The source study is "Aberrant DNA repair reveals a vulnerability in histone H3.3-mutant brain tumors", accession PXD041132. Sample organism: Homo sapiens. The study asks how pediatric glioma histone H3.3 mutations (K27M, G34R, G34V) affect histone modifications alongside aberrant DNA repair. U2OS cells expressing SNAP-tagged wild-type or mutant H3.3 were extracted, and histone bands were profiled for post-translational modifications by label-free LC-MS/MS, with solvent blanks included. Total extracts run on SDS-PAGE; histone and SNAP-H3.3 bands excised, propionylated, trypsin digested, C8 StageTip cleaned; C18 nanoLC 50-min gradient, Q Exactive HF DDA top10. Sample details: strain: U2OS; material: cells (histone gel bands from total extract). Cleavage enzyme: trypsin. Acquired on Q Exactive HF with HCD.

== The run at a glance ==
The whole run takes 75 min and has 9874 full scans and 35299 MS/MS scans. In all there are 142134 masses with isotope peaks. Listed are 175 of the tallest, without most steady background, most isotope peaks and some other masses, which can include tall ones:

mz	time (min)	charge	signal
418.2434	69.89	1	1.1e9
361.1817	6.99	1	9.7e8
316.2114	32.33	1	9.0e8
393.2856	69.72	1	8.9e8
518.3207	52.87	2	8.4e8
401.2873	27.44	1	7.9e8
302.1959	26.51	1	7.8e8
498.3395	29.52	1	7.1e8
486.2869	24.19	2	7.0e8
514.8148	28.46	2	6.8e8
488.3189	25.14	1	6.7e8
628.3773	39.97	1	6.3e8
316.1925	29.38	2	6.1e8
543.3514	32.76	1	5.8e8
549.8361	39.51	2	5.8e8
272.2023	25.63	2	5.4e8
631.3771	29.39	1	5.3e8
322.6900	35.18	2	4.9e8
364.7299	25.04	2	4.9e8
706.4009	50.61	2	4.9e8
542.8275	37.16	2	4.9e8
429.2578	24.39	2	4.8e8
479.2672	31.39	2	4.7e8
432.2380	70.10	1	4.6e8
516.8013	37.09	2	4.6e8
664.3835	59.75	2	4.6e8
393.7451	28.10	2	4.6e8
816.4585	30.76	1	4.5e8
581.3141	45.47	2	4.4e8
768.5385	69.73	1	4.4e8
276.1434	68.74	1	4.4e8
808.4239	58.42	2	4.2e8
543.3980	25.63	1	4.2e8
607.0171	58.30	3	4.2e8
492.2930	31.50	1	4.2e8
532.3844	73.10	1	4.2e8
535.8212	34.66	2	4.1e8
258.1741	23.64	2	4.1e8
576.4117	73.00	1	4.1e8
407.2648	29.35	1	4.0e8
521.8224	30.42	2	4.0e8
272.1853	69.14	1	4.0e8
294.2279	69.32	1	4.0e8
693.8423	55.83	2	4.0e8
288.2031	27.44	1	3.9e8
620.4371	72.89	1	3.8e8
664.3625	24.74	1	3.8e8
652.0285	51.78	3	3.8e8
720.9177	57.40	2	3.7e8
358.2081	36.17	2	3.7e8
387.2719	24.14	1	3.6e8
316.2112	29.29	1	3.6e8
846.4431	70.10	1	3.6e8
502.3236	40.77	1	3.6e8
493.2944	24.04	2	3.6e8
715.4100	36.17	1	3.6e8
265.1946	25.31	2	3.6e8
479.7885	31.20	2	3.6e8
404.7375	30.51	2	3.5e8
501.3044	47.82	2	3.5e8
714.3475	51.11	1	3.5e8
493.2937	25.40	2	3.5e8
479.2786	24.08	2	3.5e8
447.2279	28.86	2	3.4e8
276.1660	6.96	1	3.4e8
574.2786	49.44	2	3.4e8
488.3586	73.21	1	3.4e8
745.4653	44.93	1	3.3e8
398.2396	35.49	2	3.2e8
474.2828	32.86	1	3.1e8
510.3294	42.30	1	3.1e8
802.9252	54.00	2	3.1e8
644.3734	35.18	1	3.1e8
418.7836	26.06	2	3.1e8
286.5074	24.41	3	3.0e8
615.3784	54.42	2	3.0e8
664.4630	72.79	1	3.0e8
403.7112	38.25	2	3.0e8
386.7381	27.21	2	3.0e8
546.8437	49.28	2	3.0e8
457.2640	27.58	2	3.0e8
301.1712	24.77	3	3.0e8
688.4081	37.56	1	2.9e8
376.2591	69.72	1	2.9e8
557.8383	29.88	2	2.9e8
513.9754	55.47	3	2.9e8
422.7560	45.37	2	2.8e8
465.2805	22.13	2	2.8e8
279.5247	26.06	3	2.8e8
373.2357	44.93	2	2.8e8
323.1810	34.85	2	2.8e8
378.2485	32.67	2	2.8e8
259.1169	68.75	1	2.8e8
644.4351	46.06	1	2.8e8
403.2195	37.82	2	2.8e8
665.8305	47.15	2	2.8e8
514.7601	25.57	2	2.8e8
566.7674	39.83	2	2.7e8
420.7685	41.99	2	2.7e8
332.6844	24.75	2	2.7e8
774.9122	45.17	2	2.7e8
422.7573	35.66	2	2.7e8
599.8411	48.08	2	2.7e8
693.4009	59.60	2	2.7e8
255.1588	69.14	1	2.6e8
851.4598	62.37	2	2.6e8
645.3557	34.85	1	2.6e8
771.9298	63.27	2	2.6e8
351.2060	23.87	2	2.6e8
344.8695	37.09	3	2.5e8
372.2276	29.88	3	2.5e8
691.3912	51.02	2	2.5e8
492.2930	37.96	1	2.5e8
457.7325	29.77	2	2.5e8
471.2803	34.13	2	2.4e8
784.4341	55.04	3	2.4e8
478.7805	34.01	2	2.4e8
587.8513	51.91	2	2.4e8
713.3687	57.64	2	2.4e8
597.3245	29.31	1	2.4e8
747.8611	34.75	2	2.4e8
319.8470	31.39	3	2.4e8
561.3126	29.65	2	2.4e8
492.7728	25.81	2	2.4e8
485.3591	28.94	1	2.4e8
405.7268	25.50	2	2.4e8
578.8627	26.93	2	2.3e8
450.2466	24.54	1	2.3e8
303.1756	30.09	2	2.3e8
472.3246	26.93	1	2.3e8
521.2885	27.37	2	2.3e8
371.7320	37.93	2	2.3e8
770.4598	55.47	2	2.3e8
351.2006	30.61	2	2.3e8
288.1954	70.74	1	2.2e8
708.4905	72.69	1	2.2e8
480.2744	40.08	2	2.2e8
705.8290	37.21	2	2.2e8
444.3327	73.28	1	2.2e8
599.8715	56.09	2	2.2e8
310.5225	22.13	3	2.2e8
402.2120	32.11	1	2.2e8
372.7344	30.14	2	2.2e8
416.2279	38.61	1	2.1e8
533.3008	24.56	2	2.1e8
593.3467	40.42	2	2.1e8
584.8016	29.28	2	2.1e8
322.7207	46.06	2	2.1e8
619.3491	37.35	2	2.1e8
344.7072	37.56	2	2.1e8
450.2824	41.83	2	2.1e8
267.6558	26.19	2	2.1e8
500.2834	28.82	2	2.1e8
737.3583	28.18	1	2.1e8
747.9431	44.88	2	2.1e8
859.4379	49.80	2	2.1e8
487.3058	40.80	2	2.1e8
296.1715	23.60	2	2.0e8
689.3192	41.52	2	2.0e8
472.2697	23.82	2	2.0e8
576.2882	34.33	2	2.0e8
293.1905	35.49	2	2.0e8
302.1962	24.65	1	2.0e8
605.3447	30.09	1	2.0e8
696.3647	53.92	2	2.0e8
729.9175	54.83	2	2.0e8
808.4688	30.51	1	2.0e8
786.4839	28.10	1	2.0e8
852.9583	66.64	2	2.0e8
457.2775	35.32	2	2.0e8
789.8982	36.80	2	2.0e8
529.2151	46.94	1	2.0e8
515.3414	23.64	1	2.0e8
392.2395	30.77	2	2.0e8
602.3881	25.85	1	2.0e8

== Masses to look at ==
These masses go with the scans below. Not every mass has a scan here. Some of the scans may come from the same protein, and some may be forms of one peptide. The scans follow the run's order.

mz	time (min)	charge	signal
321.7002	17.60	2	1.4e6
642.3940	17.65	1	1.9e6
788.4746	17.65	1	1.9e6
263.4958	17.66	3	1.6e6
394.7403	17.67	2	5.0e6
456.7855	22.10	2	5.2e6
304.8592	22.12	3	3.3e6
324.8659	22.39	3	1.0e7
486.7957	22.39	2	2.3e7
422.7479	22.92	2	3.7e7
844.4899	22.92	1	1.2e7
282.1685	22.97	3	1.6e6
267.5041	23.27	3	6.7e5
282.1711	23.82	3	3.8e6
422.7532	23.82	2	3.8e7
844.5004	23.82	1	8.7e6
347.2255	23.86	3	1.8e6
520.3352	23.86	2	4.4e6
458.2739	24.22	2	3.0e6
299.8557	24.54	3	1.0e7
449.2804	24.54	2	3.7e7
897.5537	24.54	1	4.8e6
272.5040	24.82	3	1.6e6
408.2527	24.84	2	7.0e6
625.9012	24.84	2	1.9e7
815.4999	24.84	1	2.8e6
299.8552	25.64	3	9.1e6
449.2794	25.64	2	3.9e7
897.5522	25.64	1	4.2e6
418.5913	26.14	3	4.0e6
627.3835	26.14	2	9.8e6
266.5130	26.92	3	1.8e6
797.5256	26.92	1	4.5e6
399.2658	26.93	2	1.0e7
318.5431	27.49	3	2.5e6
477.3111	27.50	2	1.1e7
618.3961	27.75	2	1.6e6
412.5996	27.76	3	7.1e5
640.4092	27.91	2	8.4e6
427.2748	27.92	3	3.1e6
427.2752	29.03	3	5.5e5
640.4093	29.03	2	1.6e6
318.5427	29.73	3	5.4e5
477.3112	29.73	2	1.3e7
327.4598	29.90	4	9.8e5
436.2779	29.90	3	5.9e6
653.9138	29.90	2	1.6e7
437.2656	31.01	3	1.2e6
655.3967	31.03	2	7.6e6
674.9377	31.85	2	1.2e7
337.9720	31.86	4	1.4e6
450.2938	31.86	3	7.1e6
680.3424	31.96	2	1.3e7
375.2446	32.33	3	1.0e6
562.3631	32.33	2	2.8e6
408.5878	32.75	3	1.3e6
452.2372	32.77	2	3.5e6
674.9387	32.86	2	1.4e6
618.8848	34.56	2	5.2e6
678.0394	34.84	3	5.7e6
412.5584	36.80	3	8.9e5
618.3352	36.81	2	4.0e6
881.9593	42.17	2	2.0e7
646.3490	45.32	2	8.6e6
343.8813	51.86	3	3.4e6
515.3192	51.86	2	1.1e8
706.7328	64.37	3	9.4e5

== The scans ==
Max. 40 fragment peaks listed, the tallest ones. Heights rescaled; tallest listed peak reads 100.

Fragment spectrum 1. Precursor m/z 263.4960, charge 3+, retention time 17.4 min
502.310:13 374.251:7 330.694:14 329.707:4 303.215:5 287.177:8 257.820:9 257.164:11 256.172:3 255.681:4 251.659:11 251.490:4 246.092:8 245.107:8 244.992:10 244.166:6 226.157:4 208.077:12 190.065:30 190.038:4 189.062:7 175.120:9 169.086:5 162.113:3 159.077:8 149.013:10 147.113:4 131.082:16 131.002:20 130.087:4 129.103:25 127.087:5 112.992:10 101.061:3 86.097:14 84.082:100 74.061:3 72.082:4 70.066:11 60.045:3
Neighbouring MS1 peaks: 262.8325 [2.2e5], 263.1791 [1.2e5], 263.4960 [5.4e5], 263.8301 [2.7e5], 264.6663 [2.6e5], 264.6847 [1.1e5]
Best candidate: KSAGAAKR
Confidence: near certain
Annotation:
y1 175.120
y2 303.215
y3 374.251
y5 502.310
y5(2+) 251.659
y7(2+) 330.694
b3 287.177
precursor-17(3+) 257.820
immonium S 60.045
immonium K-17 84.082

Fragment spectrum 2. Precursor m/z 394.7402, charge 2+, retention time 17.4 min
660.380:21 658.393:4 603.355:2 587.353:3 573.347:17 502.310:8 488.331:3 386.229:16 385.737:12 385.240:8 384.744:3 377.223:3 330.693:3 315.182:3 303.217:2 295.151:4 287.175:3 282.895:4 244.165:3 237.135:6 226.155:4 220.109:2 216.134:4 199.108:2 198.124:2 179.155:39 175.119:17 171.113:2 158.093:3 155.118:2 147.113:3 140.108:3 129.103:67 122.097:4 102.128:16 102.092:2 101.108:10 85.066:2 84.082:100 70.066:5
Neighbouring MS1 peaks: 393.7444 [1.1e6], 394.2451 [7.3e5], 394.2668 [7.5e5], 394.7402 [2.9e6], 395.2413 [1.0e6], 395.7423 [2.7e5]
Same neutral mass as scan 1, at another charge and at about the same time. Recurring here: scan 1's b3, y1, y2, y5 and y7(2+).
Best candidate: KSAGAAKR
Confidence: near certain
Annotation:
y1 175.119
y2 303.217
y5 502.310
y6 573.347
y7 660.380
y7(2+) 330.693
b2 216.134
b3 287.175
y1-17 158.093
b2-18 198.124
b2-17 199.108
a1 101.108
precursor-18(2+) 385.737
precursor-17(2+) 386.229
immonium K-17 84.082

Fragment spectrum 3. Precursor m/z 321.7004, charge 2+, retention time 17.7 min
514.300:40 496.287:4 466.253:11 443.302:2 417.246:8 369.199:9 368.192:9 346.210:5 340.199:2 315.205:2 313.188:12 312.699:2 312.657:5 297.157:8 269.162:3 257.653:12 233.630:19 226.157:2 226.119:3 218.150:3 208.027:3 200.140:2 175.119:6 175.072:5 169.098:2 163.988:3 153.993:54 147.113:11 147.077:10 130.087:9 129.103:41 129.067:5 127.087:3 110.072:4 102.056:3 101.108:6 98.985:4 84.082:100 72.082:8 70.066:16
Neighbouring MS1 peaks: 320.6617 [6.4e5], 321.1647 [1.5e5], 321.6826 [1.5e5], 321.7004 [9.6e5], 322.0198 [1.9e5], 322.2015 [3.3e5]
Best candidate: KPAGAAK
Confidence: very likely
Annotation:
y1 147.113
y2 218.150
y4 346.210
y5 417.246
y6 514.300
y6(2+) 257.653
b2 226.157
b6 496.287
y1-18 129.103
y1-17 130.087
y2-18 200.140
b4-17(2+) 169.098
a1 101.108
precursor-18(2+) 312.699
precursor-17(2+) 313.188
internal-PAG 226.119
internal-PAGA 297.157
internal-PAGAA 368.192
immonium P 70.066
immonium K-17 84.082

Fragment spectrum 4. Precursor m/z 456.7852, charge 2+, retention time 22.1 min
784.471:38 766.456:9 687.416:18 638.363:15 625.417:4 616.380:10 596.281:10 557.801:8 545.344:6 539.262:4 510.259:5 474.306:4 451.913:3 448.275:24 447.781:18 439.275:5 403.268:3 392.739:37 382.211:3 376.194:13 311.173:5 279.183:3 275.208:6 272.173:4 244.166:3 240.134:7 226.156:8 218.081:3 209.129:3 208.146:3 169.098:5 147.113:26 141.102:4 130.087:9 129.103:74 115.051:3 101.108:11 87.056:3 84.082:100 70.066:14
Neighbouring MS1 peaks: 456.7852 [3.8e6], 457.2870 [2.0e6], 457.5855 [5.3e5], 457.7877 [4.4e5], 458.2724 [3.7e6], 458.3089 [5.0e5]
Best candidate: KPAAAAGAKK
Confidence: near certain
Annotation:
y1 147.113
y2 275.208
y4 403.268
y5 474.306
y6 545.344
y7 616.380
y8 687.416
y9 784.471
y9(2+) 392.739
b2 226.156
b8 638.363
b9 766.456
y1-18 129.103
y1-17 130.087
b2-18 208.146
b2-17 209.129
b3-18 279.183
b8-17(2+) 311.173
a1 101.108
precursor-18(2+) 447.781
precursor-17(2+) 448.275
internal-PA-28 141.102
internal-PA 169.098
internal-PAA 240.134
internal-PAAAA 382.211
immonium P 70.066
immonium K-17 84.082

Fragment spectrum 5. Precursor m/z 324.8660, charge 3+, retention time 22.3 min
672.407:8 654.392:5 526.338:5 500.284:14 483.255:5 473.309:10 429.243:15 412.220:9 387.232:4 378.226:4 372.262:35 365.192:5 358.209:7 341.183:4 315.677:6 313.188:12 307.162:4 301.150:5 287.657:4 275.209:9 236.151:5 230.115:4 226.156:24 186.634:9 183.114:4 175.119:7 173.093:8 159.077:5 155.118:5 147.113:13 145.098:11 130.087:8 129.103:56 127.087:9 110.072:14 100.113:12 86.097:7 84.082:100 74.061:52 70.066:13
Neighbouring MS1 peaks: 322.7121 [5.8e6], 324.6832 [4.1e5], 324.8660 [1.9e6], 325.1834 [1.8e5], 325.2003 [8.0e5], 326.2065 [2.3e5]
Best candidate: KATGAATPKK
Confidence: near certain
Annotation:
y1 147.113
y1(2+) 74.061
y2 275.209
y3 372.262
y3(2+) 186.634
y4 473.309
y7 672.407
y8(2+) 387.232
b4 358.209
b5 429.243
b6 500.284
y1-18 129.103
y1-17 130.087
y5-18 526.338
y7-18 654.392
y8-18(2+) 378.226
b2-17 183.114
b4-17 341.183
b5-17 412.220
b6-17 483.255
internal-AT-28 145.098
internal-TG 159.077
internal-AT 173.093
internal-PK 226.156
internal-ATG 230.115
internal-ATGA 301.150
immonium P 70.066
immonium K-17 84.082

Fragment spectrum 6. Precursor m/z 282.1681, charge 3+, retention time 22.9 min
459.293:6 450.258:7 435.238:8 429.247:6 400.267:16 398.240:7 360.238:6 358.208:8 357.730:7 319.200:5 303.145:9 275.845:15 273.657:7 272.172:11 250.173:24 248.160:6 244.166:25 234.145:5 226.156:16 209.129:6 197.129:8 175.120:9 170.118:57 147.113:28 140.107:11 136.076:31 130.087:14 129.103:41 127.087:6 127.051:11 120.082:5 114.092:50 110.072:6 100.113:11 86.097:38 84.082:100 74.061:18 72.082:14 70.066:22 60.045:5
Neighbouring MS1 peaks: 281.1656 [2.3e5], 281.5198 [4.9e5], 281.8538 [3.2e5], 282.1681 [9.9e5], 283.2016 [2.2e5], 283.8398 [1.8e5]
Against scan 5, the neutral mass is about 128.09 Da lighter. Recurring here: scan 5's b4, b5, y1 and y1(2+). Moved by the same mass: that scan's y3 to 244.166 (y2 here).
Best candidate: KATGAATPK
Confidence: near certain
Annotation:
y1 147.113
y1(2+) 74.061
y2 244.166
b4 358.208
b5 429.247
y1-18 129.103
y1-17 130.087
y2-18 226.156
y4-18 398.240
immonium P 70.066
immonium K-17 84.082

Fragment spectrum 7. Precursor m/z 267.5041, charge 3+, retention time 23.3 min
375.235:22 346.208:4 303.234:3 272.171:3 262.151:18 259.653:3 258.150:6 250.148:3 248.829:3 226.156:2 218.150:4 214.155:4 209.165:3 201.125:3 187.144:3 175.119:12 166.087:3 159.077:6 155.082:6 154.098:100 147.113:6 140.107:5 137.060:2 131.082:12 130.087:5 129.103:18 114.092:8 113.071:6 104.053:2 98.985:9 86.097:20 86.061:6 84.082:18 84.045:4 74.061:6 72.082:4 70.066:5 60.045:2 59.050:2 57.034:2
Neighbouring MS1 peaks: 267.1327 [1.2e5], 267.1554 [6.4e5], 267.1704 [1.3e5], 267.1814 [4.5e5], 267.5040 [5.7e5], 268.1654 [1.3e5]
Best candidate: LLERAAK
Confidence: long shot
Could also be: AKK(prop)AGAAK (long shot); AK(prop)KAGAAK (long shot)
Annotation for the leading candidate:
y1 147.113
y1(2+) 74.061
y2 218.150
y1-18 129.103
y1-17 130.087
y2-17 201.125
b2-18 209.165
immonium E-18 84.045
immonium K-17 84.082
immonium L/I 86.097

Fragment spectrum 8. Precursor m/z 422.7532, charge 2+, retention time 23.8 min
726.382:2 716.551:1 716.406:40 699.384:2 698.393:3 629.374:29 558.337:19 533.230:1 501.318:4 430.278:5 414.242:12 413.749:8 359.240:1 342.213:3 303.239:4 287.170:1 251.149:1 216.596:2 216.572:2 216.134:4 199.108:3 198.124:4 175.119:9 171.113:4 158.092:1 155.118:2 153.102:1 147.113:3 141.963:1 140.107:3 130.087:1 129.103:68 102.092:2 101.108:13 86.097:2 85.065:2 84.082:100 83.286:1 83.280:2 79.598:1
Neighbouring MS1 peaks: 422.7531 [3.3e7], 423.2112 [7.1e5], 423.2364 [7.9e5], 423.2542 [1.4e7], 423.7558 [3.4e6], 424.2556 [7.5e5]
Against scan 1, this peptide measures about 56.03 Da heavier. Recurring here: scan 1's b3 and y1. Moved by the same mass: that scan's y2 to 359.240, y3 to 430.278, y5 to 558.337.
Best candidate: KSAGAAK(prop)R
Confidence: very likely
Annotation:
y1 175.119
y2 359.240
y3 430.278
y4 501.318
y5 558.337
y6 629.374
y7 716.406
b2 216.134
b3 287.170
y1-17 158.092
y2-17 342.213
y7-18 698.393
y7-17 699.384
b2-18 198.124
b2-17 199.108
a1 101.108
precursor-18(2+) 413.749
precursor-17(2+) 414.242
immonium K-17 84.082

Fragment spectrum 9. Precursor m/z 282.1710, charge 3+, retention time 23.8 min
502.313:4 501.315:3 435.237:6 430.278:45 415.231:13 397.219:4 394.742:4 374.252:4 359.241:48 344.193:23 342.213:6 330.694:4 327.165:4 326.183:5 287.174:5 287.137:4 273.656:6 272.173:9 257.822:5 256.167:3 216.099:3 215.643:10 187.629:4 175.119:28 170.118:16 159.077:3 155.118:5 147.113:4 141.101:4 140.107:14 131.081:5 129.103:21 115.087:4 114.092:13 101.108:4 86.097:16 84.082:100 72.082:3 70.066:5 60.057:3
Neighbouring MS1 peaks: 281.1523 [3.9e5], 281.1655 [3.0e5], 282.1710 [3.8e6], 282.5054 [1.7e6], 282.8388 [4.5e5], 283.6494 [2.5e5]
Same neutral mass as scan 8, at another charge and at about the same time. Recurring here: that scan's b3, y1, y2, y3 and y4.
Best candidate: KSAGAAK(prop)R
Confidence: very likely
Annotation:
y1 175.119
y2 359.241
y3 430.278
y3(2+) 215.643
y4 501.315
b3 287.174
b4 344.193
b5 415.231
y2-17 342.213
b4-18 326.183
b4-17 327.165
b5-18 397.219
a1 101.108
internal-SA-28 131.081
internal-SA 159.077
internal-SAG 216.099
internal-AK(prop) 256.167
internal-SAGA 287.137
immonium K-17 84.082

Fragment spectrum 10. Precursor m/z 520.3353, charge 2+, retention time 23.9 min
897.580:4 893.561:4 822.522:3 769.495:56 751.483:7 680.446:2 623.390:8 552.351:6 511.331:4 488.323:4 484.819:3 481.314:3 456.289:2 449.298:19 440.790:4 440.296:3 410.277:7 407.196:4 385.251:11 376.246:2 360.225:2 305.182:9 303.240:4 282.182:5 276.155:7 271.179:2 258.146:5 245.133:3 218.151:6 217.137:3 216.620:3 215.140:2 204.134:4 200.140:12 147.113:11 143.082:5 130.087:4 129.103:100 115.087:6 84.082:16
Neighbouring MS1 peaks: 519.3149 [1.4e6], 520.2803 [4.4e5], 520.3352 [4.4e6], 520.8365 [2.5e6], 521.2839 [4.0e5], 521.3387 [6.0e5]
Best candidate: AAKPK(prop)KAAAK
Confidence: very likely
Annotation:
y1 147.113
y2 218.151
y4 360.225
y5 488.323
y7 769.495
y7(2+) 385.251
y8(2+) 449.298
y9(2+) 484.819
b2 143.082
b3 271.179
b5 552.351
b6 680.446
b7 751.483
b7(2+) 376.246
b8 822.522
b9 893.561
y1-18 129.103
y1-17 130.087
y2-18 200.140
y8-17(2+) 440.790
a2 115.087
precursor-18(2+) 511.331
internal-PK(prop) 282.182
internal-KPK(prop) 410.277
internal-AKPK(prop) 481.314
internal-PK(prop)KAAA 623.390
immonium K-17 84.082

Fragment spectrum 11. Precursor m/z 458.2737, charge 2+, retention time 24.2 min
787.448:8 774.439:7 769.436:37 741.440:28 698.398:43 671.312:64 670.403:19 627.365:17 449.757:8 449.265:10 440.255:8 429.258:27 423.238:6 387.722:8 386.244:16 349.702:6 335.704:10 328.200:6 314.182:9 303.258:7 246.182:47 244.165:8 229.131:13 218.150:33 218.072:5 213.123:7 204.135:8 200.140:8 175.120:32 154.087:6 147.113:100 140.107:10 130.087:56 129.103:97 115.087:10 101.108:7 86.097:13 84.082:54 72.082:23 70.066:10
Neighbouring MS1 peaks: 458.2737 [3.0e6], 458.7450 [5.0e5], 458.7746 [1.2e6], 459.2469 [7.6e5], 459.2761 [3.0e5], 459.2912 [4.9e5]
Best candidate: ARK(prop)SAGAAK
Confidence: toss-up
Annotation:
y1 147.113
y2 218.150
b6 627.365
b6(2+) 314.182
b7 698.398
b7(2+) 349.702
b8 769.436
y1-18 129.103
y1-17 130.087
y2-18 200.140
y4-18 328.200
y7-18(2+) 335.704
a7 670.403
a8 741.440
precursor-18(2+) 449.265
precursor-17(2+) 449.757
immonium K-17 84.082
immonium K 101.108

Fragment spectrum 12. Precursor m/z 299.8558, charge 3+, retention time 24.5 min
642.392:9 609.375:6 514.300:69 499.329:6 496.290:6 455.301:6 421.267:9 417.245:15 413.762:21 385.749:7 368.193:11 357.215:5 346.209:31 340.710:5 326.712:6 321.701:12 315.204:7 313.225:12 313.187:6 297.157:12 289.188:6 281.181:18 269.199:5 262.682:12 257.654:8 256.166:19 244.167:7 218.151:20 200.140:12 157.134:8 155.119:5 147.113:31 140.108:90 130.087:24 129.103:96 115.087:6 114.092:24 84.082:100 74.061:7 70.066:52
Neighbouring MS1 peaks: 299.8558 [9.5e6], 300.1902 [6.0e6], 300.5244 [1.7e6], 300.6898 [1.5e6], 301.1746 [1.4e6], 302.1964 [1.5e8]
Relative to scan 3, this peptide measures about 255.16 Da heavier. Shared peaks include that scan's y1, y2, y4, y5, y6 and y6(2+).
Best candidate: AK(prop)KPAGAAK
Confidence: very likely
Annotation:
y1 147.113
y1(2+) 74.061
y2 218.151
y3 289.188
y4 346.209
y5 417.245
y6 514.300
y6(2+) 257.654
y7 642.392
y7(2+) 321.701
y8(2+) 413.762
b2 256.166
b6 609.375
b7(2+) 340.710
y1-18 129.103
y1-17 130.087
y2-18 200.140
y7-17(2+) 313.187
internal-PAGA 297.157
internal-K(prop)K 313.225
internal-PAGAA 368.193
immonium P 70.066
immonium K-17 84.082

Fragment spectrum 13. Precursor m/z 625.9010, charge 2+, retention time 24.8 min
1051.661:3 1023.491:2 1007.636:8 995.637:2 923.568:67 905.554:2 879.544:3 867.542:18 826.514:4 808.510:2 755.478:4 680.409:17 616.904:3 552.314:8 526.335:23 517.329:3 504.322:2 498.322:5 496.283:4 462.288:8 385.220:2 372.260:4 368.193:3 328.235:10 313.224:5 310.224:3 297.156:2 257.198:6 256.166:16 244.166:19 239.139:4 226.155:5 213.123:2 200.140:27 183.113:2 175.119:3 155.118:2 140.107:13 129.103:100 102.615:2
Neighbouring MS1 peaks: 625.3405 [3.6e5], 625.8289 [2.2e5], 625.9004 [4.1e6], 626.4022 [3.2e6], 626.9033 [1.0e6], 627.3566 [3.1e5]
Best candidate: not identified

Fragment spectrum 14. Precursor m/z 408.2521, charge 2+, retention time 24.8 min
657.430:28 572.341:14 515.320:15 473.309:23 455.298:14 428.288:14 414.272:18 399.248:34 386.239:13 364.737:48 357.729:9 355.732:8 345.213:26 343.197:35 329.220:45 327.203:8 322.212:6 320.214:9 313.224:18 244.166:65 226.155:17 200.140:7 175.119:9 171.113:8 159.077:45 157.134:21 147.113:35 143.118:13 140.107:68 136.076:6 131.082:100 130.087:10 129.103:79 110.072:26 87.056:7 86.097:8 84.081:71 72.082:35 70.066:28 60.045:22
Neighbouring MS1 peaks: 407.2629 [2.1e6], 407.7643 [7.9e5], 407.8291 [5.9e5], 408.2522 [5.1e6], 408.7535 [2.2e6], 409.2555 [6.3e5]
Best candidate: SAK(prop)KTPK
Confidence: very likely
Annotation:
y1 147.113
y2 244.166
y3 345.213
y4 473.309
y5 657.430
y5(2+) 329.220
y6(2+) 364.737
b2 159.077
b3 343.197
b5 572.341
y1-18 129.103
y1-17 130.087
y2-18 226.155
y3-18 327.203
y4-18 455.298
y5-18(2+) 320.214
y6-18(2+) 355.732
a1 60.045
a2 131.082
precursor-18(2+) 399.248
internal-K(prop)K 313.224
internal-K(prop)KT 414.272
immonium P 70.066
immonium K-17 84.081

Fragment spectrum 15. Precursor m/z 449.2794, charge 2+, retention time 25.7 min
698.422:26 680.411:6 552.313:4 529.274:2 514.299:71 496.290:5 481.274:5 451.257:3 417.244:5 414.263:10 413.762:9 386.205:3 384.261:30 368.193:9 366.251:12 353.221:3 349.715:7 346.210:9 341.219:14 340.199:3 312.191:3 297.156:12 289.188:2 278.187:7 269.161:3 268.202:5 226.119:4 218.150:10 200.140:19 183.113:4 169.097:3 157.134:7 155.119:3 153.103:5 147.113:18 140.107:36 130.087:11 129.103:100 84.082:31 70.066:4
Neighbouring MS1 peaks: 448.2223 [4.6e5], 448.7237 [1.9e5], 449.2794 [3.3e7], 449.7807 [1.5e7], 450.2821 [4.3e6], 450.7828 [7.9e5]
The same neutral mass as scan 12, in a different charge state. A modification may sit on another residue here, which would move the fragments between the two sites. The peaks in common include scan 12's y1, y2, y3, y4, y5, y6 and y8(2+).
Best candidate: AKK(prop)PAGAAK
Confidence: very likely
Annotation:
y1 147.113
y2 218.150
y3 289.188
y4 346.210
y5 417.244
y6 514.299
y7 698.422
y7(2+) 349.715
y8(2+) 413.762
b2 200.140
b3 384.261
b7 680.411
y1-18 129.103
y1-17 130.087
b2-17 183.113
b3-18 366.251
internal-PA 169.097
internal-PAG 226.119
internal-PAGA 297.156
internal-K(prop)PA 353.221
internal-PAGAA 368.193
immonium P 70.066
immonium K-17 84.082

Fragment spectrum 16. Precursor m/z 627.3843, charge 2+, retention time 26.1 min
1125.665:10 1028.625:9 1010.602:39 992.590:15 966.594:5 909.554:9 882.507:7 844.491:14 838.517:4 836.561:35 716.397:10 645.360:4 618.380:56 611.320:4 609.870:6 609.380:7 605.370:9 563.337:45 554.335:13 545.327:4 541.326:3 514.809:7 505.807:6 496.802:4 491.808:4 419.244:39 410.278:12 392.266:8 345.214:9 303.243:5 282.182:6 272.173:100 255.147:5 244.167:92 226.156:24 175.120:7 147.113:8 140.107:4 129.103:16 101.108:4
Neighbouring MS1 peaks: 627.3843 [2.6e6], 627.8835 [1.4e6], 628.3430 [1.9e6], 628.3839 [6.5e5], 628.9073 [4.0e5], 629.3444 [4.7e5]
Relative to scan 6, the neutral mass is about 409.27 Da heavier. Shared peaks include that scan's y1 and y2. Shifted by that mass: that scan's b5 to 838.517 (b8 here).
Best candidate: KPK(prop)KATGAATPK
Confidence: very likely
Annotation:
y1 147.113
y2 244.167
y3 345.214
y7 645.360
y8 716.397
y9 844.491
y10(2+) 514.809
y11 1125.665
y11(2+) 563.337
b2 226.156
b3 410.278
b8 838.517
b9 909.554
b10 1010.602
b10(2+) 505.807
b11(2+) 554.335
y1-18 129.103
b3-18 392.266
b10-18 992.590
b10-18(2+) 496.802
b11-18(2+) 545.327
a1 101.108
precursor-18(2+) 618.380
internal-PK(prop) 282.182

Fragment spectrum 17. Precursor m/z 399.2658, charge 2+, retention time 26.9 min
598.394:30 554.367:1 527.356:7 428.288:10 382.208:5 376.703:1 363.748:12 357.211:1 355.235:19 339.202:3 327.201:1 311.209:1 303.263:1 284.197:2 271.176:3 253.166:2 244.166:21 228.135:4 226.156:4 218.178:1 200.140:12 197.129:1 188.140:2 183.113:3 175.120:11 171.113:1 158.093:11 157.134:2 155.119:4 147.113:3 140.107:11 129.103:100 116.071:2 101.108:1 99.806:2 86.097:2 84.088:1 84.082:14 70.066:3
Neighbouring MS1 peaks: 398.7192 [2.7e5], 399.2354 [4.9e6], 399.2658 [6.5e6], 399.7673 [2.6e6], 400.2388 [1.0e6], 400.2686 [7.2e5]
Best candidate: AKAVK(prop)PK
Confidence: very likely
Annotation:
y1 147.113
y2 244.166
y3 428.288
y4 527.356
y5 598.394
y6(2+) 363.748
b2 200.140
b3 271.176
b5 554.367
y1-18 129.103
y2-18 226.156
y6-17(2+) 355.235
b2-17 183.113
b3-18 253.166
internal-AV 171.113
internal-VK(prop) 284.197
immonium P 70.066
immonium K-17 84.082
immonium K 101.108

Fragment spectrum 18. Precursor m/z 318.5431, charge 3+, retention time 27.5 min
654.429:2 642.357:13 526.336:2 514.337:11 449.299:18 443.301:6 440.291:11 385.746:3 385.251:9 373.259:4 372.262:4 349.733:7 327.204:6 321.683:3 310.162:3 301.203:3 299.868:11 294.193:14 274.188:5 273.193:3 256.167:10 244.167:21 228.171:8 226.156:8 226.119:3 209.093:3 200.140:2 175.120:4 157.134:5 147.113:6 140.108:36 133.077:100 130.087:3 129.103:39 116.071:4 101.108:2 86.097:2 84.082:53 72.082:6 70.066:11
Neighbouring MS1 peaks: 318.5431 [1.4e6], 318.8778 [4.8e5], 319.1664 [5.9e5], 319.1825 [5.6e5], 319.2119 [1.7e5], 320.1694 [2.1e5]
Best candidate: K(prop)AK(prop)AAKPK
Confidence: very likely
Annotation:
y1 147.113
y2 244.167
y3 372.262
y4 443.301
y5 514.337
y6(2+) 349.733
y7(2+) 385.251
b2 256.167
b3 440.291
y1-18 129.103
y1-17 130.087
y2-18 226.156
a1 157.134
a2 228.171
internal-AK(prop)A 327.204
immonium P 70.066
immonium K-17 84.082
immonium K 101.108

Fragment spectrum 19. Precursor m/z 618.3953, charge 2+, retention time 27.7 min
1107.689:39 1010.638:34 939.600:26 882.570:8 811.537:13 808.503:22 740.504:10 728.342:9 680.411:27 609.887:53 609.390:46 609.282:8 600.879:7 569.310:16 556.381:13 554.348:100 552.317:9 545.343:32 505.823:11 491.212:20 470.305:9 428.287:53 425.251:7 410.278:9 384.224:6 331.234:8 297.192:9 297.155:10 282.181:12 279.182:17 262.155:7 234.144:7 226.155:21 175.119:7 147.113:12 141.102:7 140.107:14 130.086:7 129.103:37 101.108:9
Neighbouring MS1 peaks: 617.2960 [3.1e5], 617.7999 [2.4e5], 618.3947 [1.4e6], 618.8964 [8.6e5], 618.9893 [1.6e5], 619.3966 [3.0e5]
Relative to scan 3, this peptide measures about 593.39 Da heavier. The peaks in common include that scan's b2 and y1. Shifted by that mass, divided by the ion's charge: that scan's y2 to 811.537 (y6 here), y4 to 939.600 (y8 here), y5 to 1010.638 (y9 here), y6 to 1107.689 (y10 here), y6(2+) to 554.348 (y10(2+) here).
Best candidate: KPAGAAK(prop)KPK(prop)K
Confidence: very likely
Annotation:
y1 147.113
y2 331.234
y3 428.287
y4 556.381
y5 740.504
y6 811.537
y7 882.570
y8 939.600
y8(2+) 470.305
y9 1010.638
y9(2+) 505.823
y10 1107.689
y10(2+) 554.348
b2 226.155
b3 297.192
b5 425.251
b7 680.411
b8 808.503
b10(2+) 545.343
y1-18 129.103
y1-17 130.086
y3-18 410.278
b3-18 279.182
a1 101.108
precursor-18(2+) 609.390
precursor-17(2+) 609.887
internal-PK(prop) 282.181
internal-PAGA 297.155
internal-GAAK(prop) 384.224
internal-PAGAAK(prop) 552.317

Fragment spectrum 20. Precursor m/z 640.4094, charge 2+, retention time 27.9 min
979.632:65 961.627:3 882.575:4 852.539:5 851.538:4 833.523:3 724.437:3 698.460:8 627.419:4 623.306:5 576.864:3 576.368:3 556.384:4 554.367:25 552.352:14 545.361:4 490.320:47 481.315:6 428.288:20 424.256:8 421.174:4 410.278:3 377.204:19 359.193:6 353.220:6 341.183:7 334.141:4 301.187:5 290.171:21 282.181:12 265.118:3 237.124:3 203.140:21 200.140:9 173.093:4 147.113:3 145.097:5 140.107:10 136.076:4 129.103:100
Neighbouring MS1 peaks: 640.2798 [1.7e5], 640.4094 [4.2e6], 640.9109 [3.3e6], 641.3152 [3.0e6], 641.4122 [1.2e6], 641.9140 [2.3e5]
Best candidate: TAKPK(prop)AAKPK(prop)K
Confidence: very likely
Annotation:
y1 147.113
y3 428.288
y4 556.384
y5 627.419
y6 698.460
y7 882.575
y8 979.632
y8(2+) 490.320
y9(2+) 554.367
b2 173.093
b3 301.187
b7 724.437
b8 852.539
y1-18 129.103
y3-18 410.278
a2 145.097
internal-AK 200.140
internal-PK(prop) 282.181
internal-PK(prop)A 353.220
internal-PK(prop)AA 424.256
internal-AKPK(prop) 481.315
internal-PK(prop)AAK 552.352

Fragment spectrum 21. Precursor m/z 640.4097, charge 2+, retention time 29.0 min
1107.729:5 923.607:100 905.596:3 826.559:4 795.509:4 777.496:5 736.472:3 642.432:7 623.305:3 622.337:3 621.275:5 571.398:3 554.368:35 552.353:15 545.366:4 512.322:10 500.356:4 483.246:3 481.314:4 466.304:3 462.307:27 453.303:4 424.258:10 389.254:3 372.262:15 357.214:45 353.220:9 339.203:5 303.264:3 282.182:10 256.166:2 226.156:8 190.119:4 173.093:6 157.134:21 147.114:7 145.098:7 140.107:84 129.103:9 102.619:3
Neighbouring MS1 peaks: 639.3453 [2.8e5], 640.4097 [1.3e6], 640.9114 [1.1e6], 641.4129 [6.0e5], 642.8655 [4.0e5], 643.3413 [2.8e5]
Same precursor as scan 20. A modification may sit on another residue here, which would move the fragments between the two sites. Recurring here: that scan's b2, y1 and y9(2+).
Best candidate: TAK(prop)PK(prop)AAKPKK
Confidence: very likely
Annotation:
y1 147.114
y3 372.262
y4 500.356
y5 571.398
y6 642.432
y7 826.559
y8 923.607
y8(2+) 462.307
y9 1107.729
y9(2+) 554.368
b2 173.093
b3 357.214
y1-18 129.103
b3-18 339.203
a2 145.098
internal-KP 226.156
internal-AK(prop) 256.166
internal-K(prop)P 282.182
internal-AK(prop)P 353.220
internal-PK(prop)AA 424.258
internal-K(prop)PK(prop) 466.304
internal-PK(prop)AAK 552.353

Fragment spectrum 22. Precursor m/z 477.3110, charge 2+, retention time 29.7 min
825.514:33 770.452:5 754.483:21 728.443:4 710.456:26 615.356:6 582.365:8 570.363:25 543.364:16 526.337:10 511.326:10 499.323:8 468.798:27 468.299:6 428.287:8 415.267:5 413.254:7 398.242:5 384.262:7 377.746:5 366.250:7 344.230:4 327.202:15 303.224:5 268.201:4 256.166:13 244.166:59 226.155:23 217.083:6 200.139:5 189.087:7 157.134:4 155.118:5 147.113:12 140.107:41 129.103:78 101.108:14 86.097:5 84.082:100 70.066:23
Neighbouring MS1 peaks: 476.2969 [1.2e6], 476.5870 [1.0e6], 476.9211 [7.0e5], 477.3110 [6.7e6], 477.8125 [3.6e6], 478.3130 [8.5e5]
Best candidate: KAK(prop)AAK(prop)PK
Confidence: very likely
Annotation:
y1 147.113
y2 244.166
y3 428.287
y4 499.323
y5 570.363
y6 754.483
y6(2+) 377.746
y7 825.514
b2 200.139
b3 384.262
b5 526.337
b6 710.456
y1-18 129.103
y2-18 226.155
b3-18 366.250
a1 101.108
precursor-17(2+) 468.798
internal-AK(prop) 256.166
internal-AK(prop)A 327.202
internal-AK(prop)AA 398.242
internal-K(prop)AAK(prop) 511.326
immonium P 70.066
immonium K-17 84.082

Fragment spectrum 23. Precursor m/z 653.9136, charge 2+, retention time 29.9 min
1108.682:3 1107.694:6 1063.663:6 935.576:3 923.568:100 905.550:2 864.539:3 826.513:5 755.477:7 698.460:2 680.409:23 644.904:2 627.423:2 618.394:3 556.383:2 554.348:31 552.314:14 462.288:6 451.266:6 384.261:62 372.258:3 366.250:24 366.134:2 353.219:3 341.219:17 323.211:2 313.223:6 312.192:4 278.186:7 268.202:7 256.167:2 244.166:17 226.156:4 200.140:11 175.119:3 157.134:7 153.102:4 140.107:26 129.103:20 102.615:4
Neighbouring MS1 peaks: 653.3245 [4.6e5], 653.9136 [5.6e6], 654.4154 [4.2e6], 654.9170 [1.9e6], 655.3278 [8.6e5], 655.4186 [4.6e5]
Relative to scan 12, the neutral mass is about 409.27 Da heavier. Shifted by that mass: scan 12's y1 to 556.383 (y4 here), y2 to 627.423 (y5 here), y3 to 698.460 (y6 here), y4 to 755.477 (y7 here), y5 to 826.513 (y8 here).
Best candidate: AKK(prop)PAGAAK(prop)KPK
Confidence: very likely
Annotation:
y2 244.166
y3 372.258
y4 556.383
y5 627.423
y6 698.460
y7 755.477
y8 826.513
y9 923.568
y9(2+) 462.288
y10 1107.694
y10(2+) 554.348
y11(2+) 618.394
b2 200.140
b3 384.261
b7 680.409
b9 935.576
b10 1063.663
y1-18 129.103
y2-18 226.156
y6-17(2+) 341.219
b3-18 366.250
precursor-18(2+) 644.904
internal-AK(prop) 256.167
internal-KK(prop) 313.223
internal-K(prop)PA 353.219
internal-PAGAAK(prop) 552.314

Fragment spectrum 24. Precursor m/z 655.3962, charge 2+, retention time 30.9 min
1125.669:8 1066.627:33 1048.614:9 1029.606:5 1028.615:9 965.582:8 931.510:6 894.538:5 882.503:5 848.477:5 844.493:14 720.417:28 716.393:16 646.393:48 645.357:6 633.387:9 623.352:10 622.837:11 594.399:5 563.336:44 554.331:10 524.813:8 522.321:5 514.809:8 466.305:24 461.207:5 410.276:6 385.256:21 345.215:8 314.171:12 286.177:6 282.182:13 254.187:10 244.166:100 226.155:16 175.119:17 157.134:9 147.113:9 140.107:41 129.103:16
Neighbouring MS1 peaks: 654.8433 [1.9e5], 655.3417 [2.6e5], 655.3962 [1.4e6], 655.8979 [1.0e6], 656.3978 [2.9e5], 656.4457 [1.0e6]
Compared with scan 16, the neutral mass is about 56.02 Da heavier. Shared peaks include scan 16's y2, y3, y7, y8, y9, y10(2+), y11 and y11(2+). Moved by the same mass: that scan's b2 to 282.182, b3 to 466.305, b8 to 894.538, b9 to 965.582, b10 to 1066.627.
Best candidate: K(prop)PK(prop)KATGAATPK
Confidence: very likely
Annotation:
y1 147.113
y2 244.166
y3 345.215
y7 645.357
y8 716.393
y9 844.493
y10 1028.615
y10(2+) 514.809
y11 1125.669
y11(2+) 563.336
b2 282.182
b3 466.305
b4 594.399
b8 894.538
b9 965.582
b10 1066.627
y1-18 129.103
y2-18 226.155
y11-18(2+) 554.331
b10-18 1048.614
b10-18(2+) 524.813
a1 157.134
a2 254.187
precursor-18(2+) 646.393
internal-PK(prop)K 410.276

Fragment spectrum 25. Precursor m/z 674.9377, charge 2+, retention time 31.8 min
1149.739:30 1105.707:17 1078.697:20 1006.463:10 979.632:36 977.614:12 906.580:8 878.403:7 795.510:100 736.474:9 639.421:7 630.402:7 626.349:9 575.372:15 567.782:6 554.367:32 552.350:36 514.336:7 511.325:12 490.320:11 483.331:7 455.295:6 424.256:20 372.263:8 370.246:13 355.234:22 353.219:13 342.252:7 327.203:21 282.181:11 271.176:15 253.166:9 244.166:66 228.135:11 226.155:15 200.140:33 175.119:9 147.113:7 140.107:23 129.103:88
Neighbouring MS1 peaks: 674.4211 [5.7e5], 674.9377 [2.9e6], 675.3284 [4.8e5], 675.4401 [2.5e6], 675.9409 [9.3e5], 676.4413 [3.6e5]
Relative to scan 17, this peptide measures about 551.34 Da heavier. The peaks in common include that scan's b2, b3, b5, y1 and y2. Shifted by that mass, divided by the ion's charge: that scan's y3 to 979.632 (y8 here), y4 to 1078.697 (y9 here), y5 to 1149.739 (y10 here), y6(2+) to 639.421 (y11(2+) here).
Best candidate: AKAVK(prop)PK(prop)AAKPK
Confidence: very likely
Annotation:
y1 147.113
y2 244.166
y3 372.263
y5 514.336
y7 795.510
y8 979.632
y8(2+) 490.320
y9 1078.697
y10 1149.739
y10(2+) 575.372
y11(2+) 639.421
b2 200.140
b3 271.176
b4 370.246
b5 554.367
b8 906.580
b9 977.614
b10 1105.707
y1-18 129.103
y2-18 226.155
y3-17 355.234
b3-18 253.166
b4-17 353.219
a4 342.252
internal-K(prop)P 282.181
internal-K(prop)AA 327.203
internal-PK(prop)AA 424.256
internal-K(prop)AAK 455.295
internal-KAVK(prop) 483.331
internal-PK(prop)AAK 552.350

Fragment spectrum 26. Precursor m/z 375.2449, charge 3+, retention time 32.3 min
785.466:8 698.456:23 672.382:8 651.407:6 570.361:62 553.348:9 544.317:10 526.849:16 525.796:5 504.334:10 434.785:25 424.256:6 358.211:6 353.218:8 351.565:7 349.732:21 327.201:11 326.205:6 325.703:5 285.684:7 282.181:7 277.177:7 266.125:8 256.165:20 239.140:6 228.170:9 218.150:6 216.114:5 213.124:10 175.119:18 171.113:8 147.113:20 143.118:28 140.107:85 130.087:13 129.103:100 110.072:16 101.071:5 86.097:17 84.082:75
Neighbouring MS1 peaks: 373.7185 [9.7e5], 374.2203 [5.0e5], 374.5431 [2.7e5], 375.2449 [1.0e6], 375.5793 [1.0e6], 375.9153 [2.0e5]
Compared with scan 25, this peptide measures about 225.15 Da lighter. Shared peaks include scan 25's y1. Shifted by that mass, divided by the ion's charge: that scan's y7 to 570.361 (y5 here), y11(2+) to 526.849 (y9(2+) here).
Best candidate: AK(prop)AVKPK(prop)AAK
Confidence: very likely
Annotation:
y1 147.113
y2 218.150
y5 570.361
y5(2+) 285.684
y6 698.456
y6(2+) 349.732
y8(2+) 434.785
y9(2+) 526.849
y9(3+) 351.565
b2 256.165
b3 327.201
y1-18 129.103
y1-17 130.087
b2-17 239.140
a2 228.170
internal-PK(prop)A 353.218
internal-PK(prop)AA 424.256
immonium K-17 84.082

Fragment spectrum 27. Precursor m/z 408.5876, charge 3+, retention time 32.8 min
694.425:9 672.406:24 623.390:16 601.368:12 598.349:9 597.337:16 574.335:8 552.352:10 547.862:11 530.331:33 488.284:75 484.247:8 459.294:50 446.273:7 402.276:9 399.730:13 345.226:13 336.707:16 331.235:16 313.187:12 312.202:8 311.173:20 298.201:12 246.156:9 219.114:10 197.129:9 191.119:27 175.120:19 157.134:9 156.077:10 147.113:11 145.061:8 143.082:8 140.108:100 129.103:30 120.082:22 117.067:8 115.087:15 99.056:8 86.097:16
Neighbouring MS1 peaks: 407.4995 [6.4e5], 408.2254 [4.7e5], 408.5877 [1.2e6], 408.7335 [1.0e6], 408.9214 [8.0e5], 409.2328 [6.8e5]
Best candidate: AK(prop)KPAAAAGAK(prop)K
Confidence: toss-up
Could also be: AKK(prop)PAAAAGAK(prop)K (long shot)
Localization is not certain.
Annotation for the leading candidate:
y1 147.113
y2 331.235
y3 402.276
y4 459.294
y5 530.331
y6 601.368
y7 672.406
y7(2+) 336.707
b5 552.352
b6 623.390
b6(2+) 312.202
b7 694.425
y1-18 129.103
internal-PAAA 311.173
internal-GAK(prop) 313.187

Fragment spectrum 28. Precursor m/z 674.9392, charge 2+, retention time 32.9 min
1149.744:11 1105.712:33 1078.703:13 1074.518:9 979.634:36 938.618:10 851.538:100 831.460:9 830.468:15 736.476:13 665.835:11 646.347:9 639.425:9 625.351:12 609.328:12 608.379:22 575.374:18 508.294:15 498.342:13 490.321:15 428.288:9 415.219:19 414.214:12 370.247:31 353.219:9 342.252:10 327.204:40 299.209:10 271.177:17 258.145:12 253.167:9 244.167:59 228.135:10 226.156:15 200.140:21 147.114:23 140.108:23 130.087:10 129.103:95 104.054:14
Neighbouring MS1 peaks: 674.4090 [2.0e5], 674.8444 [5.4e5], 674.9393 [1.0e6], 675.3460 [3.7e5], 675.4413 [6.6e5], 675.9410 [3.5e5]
Same precursor as scan 25. A modification may sit on another residue here, which would move the fragments between the two sites. Shared peaks include scan 25's y1, y2, y8, y8(2+), y9, y10, y10(2+) and y11(2+).
Best candidate: AKAVKPK(prop)AAK(prop)PK
Confidence: likely
Annotation:
y1 147.114
y2 244.167
y3 428.288
y7 851.538
y8 979.634
y8(2+) 490.321
y9 1078.703
y10 1149.744
y10(2+) 575.374
y11(2+) 639.425
b2 200.140
b3 271.177
b4 370.247
b5 498.342
b10 1105.712
y1-18 129.103
y1-17 130.087
y2-18 226.156
b3-18 253.167
b4-17 353.219
a4 342.252
internal-KAV 299.209
internal-K(prop)AA 327.204
internal-PK(prop)AAK(prop) 608.379

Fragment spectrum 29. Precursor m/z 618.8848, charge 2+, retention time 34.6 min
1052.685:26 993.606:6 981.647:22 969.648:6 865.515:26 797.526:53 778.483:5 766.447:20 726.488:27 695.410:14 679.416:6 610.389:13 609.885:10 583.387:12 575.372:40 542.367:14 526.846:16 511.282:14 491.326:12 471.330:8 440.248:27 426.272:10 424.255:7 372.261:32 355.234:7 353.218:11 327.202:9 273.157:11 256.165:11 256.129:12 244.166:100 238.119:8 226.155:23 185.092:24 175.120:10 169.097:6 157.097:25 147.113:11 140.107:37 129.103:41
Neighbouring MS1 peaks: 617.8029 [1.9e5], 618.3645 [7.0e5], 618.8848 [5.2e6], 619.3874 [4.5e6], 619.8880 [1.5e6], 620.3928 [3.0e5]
Against scan 17, this peptide measures about 439.24 Da heavier. Shared peaks include that scan's y1 and y2. Moved by the same mass: scan 17's b5 to 993.606 (b9 here).
Best candidate: SPAK(prop)AK(prop)AVKPK
Confidence: very likely
Annotation:
y1 147.113
y2 244.166
y3 372.261
y4 471.330
y5 542.367
y6 726.488
y7 797.526
y8 981.647
y8(2+) 491.326
y9 1052.685
y9(2+) 526.846
y10(2+) 575.372
b2 185.092
b3 256.129
b4 440.248
b6 695.410
b7 766.447
b8 865.515
b9 993.606
y1-18 129.103
y2-18 226.155
y3-17 355.234
b3-18 238.119
b8-18(2+) 424.255
a2 157.097
precursor-18(2+) 609.885
internal-PA 169.097
internal-AK(prop) 256.165
internal-AK(prop)A 327.202
internal-PAK(prop) 353.218
internal-AK(prop)AV 426.272
internal-PAK(prop)AK(prop)A 679.416
precursor-18(2+) iso1 610.389

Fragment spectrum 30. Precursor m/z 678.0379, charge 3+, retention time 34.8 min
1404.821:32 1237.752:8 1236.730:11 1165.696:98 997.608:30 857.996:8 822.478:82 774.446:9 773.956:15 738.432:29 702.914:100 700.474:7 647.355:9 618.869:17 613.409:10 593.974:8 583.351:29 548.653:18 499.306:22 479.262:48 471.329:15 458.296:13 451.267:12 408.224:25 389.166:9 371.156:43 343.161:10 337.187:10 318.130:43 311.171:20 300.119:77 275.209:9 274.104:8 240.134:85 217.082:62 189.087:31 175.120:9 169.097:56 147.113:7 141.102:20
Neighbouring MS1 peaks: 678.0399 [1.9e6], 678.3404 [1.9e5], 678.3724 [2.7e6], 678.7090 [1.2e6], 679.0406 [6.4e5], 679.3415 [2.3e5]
Best candidate: SETAPAAPAAPAPAEKTPVKK
Confidence: near certain
Annotation:
y1 147.113
y2 275.209
y4 471.329
y6 700.474
y9 997.608
y9(2+) 499.306
y11 1165.696
y11(2+) 583.351
y12 1236.730
y12(2+) 618.869
y14 1404.821
y14(2+) 702.914
y15(2+) 738.432
y16(2+) 773.956
y17(2+) 822.478
y18(2+) 857.996
b2 217.082
b3 318.130
b4 389.166
b3-18 300.119
b4-18 371.156
a2 189.087
internal-AP-28 141.102
internal-AP 169.097
internal-APA 240.134
internal-APAA 311.171
internal-PAAP 337.187
internal-PAAPA 408.224
internal-PAAPAA 479.262

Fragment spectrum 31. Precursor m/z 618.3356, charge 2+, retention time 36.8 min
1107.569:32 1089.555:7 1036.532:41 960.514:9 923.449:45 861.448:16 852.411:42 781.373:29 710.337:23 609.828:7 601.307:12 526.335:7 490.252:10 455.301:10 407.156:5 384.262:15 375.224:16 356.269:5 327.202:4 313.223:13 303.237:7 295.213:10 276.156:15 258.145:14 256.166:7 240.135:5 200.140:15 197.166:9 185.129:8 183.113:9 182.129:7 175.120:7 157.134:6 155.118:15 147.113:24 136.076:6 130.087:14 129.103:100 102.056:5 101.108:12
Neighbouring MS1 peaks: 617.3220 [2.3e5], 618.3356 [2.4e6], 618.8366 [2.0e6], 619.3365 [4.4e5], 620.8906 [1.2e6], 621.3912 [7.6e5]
Best candidate: KALAAAGYDVEK
Confidence: near certain
Annotation:
y1 147.113
y2 276.156
y3 375.224
y4 490.252
y6 710.337
y7 781.373
y8 852.411
y9 923.449
y10 1036.532
y11 1107.569
b2 200.140
b3 313.223
b4 384.262
b5 455.301
b6 526.335
b9 861.448
b10 960.514
b11 1089.555
y1-18 129.103
y1-17 130.087
y2-18 258.145
b2-18 182.129
b2-17 183.113
b3-18 295.213
a1 101.108
a4 356.269
precursor-17(2+) 609.828
internal-AL-28 157.134
internal-AL 185.129
internal-ALA 256.166
internal-ALAA 327.202
internal-AGYD 407.156
immonium E 102.056
immonium Y 136.076

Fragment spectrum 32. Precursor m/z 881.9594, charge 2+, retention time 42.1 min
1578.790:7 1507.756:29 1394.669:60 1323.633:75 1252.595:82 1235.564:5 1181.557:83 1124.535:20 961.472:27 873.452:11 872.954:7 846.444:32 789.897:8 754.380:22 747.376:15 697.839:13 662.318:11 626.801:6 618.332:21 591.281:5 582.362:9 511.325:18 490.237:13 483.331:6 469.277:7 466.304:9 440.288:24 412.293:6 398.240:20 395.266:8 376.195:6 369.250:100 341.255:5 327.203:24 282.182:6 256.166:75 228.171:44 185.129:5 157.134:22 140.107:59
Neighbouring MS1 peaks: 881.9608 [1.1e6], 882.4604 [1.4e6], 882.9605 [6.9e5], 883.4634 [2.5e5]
Best candidate: K(prop)ALAAAGYDVEKNNSR
Confidence: toss-up
Could also be: (prop)-KALAAAGYDVEKNNSR (long shot)
Localization is not certain.
Annotation for the leading candidate:
y3 376.195
y4 490.237
y5 618.332
y6 747.376
y7 846.444
y8 961.472
y9 1124.535
y10 1181.557
y10(2+) 591.281
y11 1252.595
y11(2+) 626.801
y12 1323.633
y12(2+) 662.318
y13 1394.669
y13(2+) 697.839
y14 1507.756
y14(2+) 754.380
y15 1578.790
y15(2+) 789.897
b2 256.166
b3 369.250
b4 440.288
b5 511.325
b6 582.362
y11-17 1235.564
a1 157.134
a2 228.171
a3 341.255
a4 412.293
a5 483.331
precursor-18(2+) 872.954
precursor-17(2+) 873.452
internal-AL 185.129
internal-ALAA 327.203

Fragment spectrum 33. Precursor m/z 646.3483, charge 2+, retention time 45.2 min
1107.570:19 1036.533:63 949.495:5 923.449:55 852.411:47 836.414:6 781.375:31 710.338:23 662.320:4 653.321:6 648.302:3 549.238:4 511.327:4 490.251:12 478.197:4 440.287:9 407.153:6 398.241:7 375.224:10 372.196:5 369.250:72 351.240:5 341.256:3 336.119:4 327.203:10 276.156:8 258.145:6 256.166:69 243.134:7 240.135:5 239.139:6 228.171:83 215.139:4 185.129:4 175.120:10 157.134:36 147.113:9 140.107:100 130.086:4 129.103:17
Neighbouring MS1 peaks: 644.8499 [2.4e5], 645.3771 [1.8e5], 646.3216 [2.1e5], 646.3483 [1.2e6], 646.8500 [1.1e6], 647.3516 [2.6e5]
Relative to scan 31, this peptide measures about 56.03 Da heavier. The peaks in common include scan 31's y3, y4, y6, y7, y8, y9, y10 and y11. Shifted by that mass: scan 31's b2 to 256.166, b3 to 369.250, b4 to 440.287, b5 to 511.327.
Best candidate: K(prop)ALAAAGYDVEK
Confidence: very likely
Annotation:
y1 147.113
y2 276.156
y3 375.224
y4 490.251
y5 653.321
y6 710.338
y7 781.375
y8 852.411
y9 923.449
y10 1036.533
y11 1107.570
b2 256.166
b3 369.250
b4 440.287
b5 511.327
y1-18 129.103
y1-17 130.086
y2-18 258.145
b2-17 239.139
b3-18 351.240
a1 157.134
a2 228.171
a3 341.256
internal-AL 185.129
internal-ALAA 327.203
internal-GYD 336.119

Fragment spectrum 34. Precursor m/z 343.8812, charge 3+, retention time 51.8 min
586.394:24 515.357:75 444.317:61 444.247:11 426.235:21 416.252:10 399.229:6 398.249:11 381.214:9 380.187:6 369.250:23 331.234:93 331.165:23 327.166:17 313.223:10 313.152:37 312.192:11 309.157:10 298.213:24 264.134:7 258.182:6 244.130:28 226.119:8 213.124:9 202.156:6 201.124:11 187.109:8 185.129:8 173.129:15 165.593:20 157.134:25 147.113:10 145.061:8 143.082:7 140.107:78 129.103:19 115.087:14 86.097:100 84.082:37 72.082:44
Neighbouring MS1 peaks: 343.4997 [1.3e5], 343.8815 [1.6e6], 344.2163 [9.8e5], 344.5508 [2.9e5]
Best candidate: SGVSLAALK(prop)K
Confidence: very likely
Annotation:
y1 147.113
y2 331.234
y3 444.317
y4 515.357
y4(2+) 258.182
y5 586.394
b2 145.061
b3 244.130
b4 331.165
b5 444.247
y1-18 129.103
y2-18 313.223
b3-18 226.119
b4-18 313.152
b5-18 426.235
a5 416.252
internal-AA-28 115.087
internal-AA 143.082
internal-LA-28 157.134
internal-SL-28 173.129
internal-LA 185.129
internal-VS 187.109
internal-SL 201.124
internal-LK(prop) 298.213
internal-ALK(prop) 369.250
immonium V 72.082
immonium K-17 84.082
immonium L/I 86.097

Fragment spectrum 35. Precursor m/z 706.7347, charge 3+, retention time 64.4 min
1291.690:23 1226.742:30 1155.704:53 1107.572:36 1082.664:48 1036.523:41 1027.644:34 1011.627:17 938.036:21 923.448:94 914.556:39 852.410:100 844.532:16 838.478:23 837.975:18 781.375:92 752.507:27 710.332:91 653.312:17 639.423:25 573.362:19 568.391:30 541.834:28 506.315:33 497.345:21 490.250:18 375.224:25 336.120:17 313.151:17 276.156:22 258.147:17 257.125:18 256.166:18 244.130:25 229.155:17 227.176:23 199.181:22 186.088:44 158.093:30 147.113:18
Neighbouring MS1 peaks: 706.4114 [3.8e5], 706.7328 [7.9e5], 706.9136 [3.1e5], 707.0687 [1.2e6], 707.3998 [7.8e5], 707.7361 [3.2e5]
Compared with scan 33, the neutral mass is about 826.50 Da heavier. The peaks in common include scan 33's y4, y5, y6, y7, y8, y9, y10 and y11. Moved by the same mass: that scan's b2 to 1082.664 (b11 here).
Best candidate: SGVSLAALKK(prop)ALAAAGYDVEK
Confidence: very likely
Annotation:
y1 147.113
y2 276.156
y3 375.224
y4 490.250
y5 653.312
y6 710.332
y7 781.375
y8 852.410
y9 923.448
y10 1036.523
y11 1107.572
y12 1291.690
y16(2+) 837.975
y18(2+) 938.036
b3 244.130
b10 1011.627
b10(2+) 506.315
b11 1082.664
b11(2+) 541.834
y2-18 258.147
b4-18 313.151
internal-K(prop)A 256.166
internal-GYD 336.120
internal-ALKK(prop) 497.345
y16(2+) iso1 838.478

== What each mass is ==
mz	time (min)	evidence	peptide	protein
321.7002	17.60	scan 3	KPAGAAK	H1-4 (or a close relative)
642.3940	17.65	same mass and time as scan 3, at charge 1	KPAGAAK	H1-4 (or a close relative)
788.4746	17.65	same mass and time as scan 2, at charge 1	KSAGAAKR	H1-4
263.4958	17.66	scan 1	KSAGAAKR	H1-4
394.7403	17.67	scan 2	KSAGAAKR	H1-4
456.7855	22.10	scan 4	KPAAAAGAKK	H1-4
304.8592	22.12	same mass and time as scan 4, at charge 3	KPAAAAGAKK	H1-4
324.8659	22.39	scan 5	KATGAATPKK	H1-4
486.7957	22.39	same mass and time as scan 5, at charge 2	KATGAATPKK	H1-4
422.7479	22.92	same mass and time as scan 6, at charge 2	KATGAATPK	H1-4
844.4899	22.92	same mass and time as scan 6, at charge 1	KATGAATPK	H1-4
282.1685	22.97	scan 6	KATGAATPK	H1-4
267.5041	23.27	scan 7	LLERAAK (only a guess)	-
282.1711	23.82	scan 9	KSAGAAK(prop)R	H1-4
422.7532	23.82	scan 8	KSAGAAK(prop)R	H1-4
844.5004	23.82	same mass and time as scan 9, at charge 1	KSAGAAK(prop)R	H1-4
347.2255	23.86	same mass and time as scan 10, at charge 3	AAKPK(prop)KAAAK	H1-4
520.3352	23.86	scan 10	AAKPK(prop)KAAAK	H1-4
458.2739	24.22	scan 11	ARK(prop)SAGAAK (only a guess)	H1-4, if the peptide is right
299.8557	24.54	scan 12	AK(prop)KPAGAAK	H1-4
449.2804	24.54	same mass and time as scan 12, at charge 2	AK(prop)KPAGAAK	H1-4
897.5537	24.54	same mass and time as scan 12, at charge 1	AK(prop)KPAGAAK	H1-4
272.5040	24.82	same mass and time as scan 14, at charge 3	SAK(prop)KTPK	H1-4 (or a close relative)
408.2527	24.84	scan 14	SAK(prop)KTPK	H1-4 (or a close relative)
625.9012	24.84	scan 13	unassigned	-
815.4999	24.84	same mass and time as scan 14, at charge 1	SAK(prop)KTPK	H1-4 (or a close relative)
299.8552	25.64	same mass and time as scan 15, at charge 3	AKK(prop)PAGAAK	H1-4
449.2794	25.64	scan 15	AKK(prop)PAGAAK	H1-4
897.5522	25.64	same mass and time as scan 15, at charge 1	AKK(prop)PAGAAK	H1-4
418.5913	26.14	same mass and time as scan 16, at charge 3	KPK(prop)KATGAATPK	H1-4
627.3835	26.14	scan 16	KPK(prop)KATGAATPK	H1-4
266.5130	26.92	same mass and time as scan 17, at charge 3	AKAVK(prop)PK	H1-4 (or a close relative)
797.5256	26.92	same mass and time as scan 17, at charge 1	AKAVK(prop)PK	H1-4 (or a close relative)
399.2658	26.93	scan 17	AKAVK(prop)PK	H1-4 (or a close relative)
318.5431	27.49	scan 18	K(prop)AK(prop)AAKPK	H1-4
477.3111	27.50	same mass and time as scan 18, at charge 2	K(prop)AK(prop)AAKPK	H1-4
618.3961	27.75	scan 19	KPAGAAK(prop)KPK(prop)K	H1-4 (or a close relative)
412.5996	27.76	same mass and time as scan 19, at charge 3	KPAGAAK(prop)KPK(prop)K	H1-4 (or a close relative)
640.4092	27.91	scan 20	TAKPK(prop)AAKPK(prop)K	H1-4
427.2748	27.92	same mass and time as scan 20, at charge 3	TAKPK(prop)AAKPK(prop)K	H1-4
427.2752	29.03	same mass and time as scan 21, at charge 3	TAK(prop)PK(prop)AAKPKK	H1-4
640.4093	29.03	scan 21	TAK(prop)PK(prop)AAKPKK	H1-4
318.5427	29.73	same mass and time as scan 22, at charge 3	KAK(prop)AAK(prop)PK	H1-4
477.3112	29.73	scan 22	KAK(prop)AAK(prop)PK	H1-4
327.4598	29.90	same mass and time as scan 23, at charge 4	AKK(prop)PAGAAK(prop)KPK	H1-4
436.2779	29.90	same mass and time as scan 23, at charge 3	AKK(prop)PAGAAK(prop)KPK	H1-4
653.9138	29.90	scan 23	AKK(prop)PAGAAK(prop)KPK	H1-4
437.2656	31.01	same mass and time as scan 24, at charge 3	K(prop)PK(prop)KATGAATPK	H1-4
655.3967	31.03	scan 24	K(prop)PK(prop)KATGAATPK	H1-4
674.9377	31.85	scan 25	AKAVK(prop)PK(prop)AAKPK	H1-4 (or a close relative)
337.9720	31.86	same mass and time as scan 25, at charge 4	AKAVK(prop)PK(prop)AAKPK	H1-4 (or a close relative)
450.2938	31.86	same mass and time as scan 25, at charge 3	AKAVK(prop)PK(prop)AAKPK	H1-4 (or a close relative)
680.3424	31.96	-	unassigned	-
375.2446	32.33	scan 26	AK(prop)AVKPK(prop)AAK	H1-4 (or a close relative)
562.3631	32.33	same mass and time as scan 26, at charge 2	AK(prop)AVKPK(prop)AAK	H1-4 (or a close relative)
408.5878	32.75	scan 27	AK(prop)KPAAAAGAK(prop)K (site uncertain)	H1-4
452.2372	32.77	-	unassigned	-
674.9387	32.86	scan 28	AKAVKPK(prop)AAK(prop)PK (uncertain)	H1-4 (or a close relative), if the peptide is right
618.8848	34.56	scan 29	SPAK(prop)AK(prop)AVKPK	H1-4 (or a close relative)
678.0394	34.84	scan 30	SETAPAAPAAPAPAEKTPVKK	H1-4
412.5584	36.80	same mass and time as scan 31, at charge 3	KALAAAGYDVEK	H1-4 (or a close relative)
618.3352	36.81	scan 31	KALAAAGYDVEK	H1-4 (or a close relative)
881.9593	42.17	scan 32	K(prop)ALAAAGYDVEKNNSR (site uncertain)	H1-4 (or a close relative)
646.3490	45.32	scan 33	K(prop)ALAAAGYDVEK	H1-4 (or a close relative)
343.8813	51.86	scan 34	SGVSLAALK(prop)K	H1-4 (or a close relative)
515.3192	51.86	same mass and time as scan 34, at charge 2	SGVSLAALK(prop)K	H1-4 (or a close relative)
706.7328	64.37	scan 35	SGVSLAALKK(prop)ALAAAGYDVEK	H1-4 (or a close relative)

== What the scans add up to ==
- Scans 1, 2, 3, 4, 5, 6, 8, 9, 10, 12, 14, 15, 16, 17, 18, 19, 20, 21, 22, 23, 24, 25, 26, 27, 29, 30, 31, 32, 33, 34 and 35: 23 peptides of Histone H1.4 (H1-4, P10412). These scans cover residues 2-22, 26-33, 55-79, 128-156, 158-169, 175-182 and 187-217 of its 219 residues. 11 of the peptides could also come from a close relative. Scans 11 and 28 may belong here too.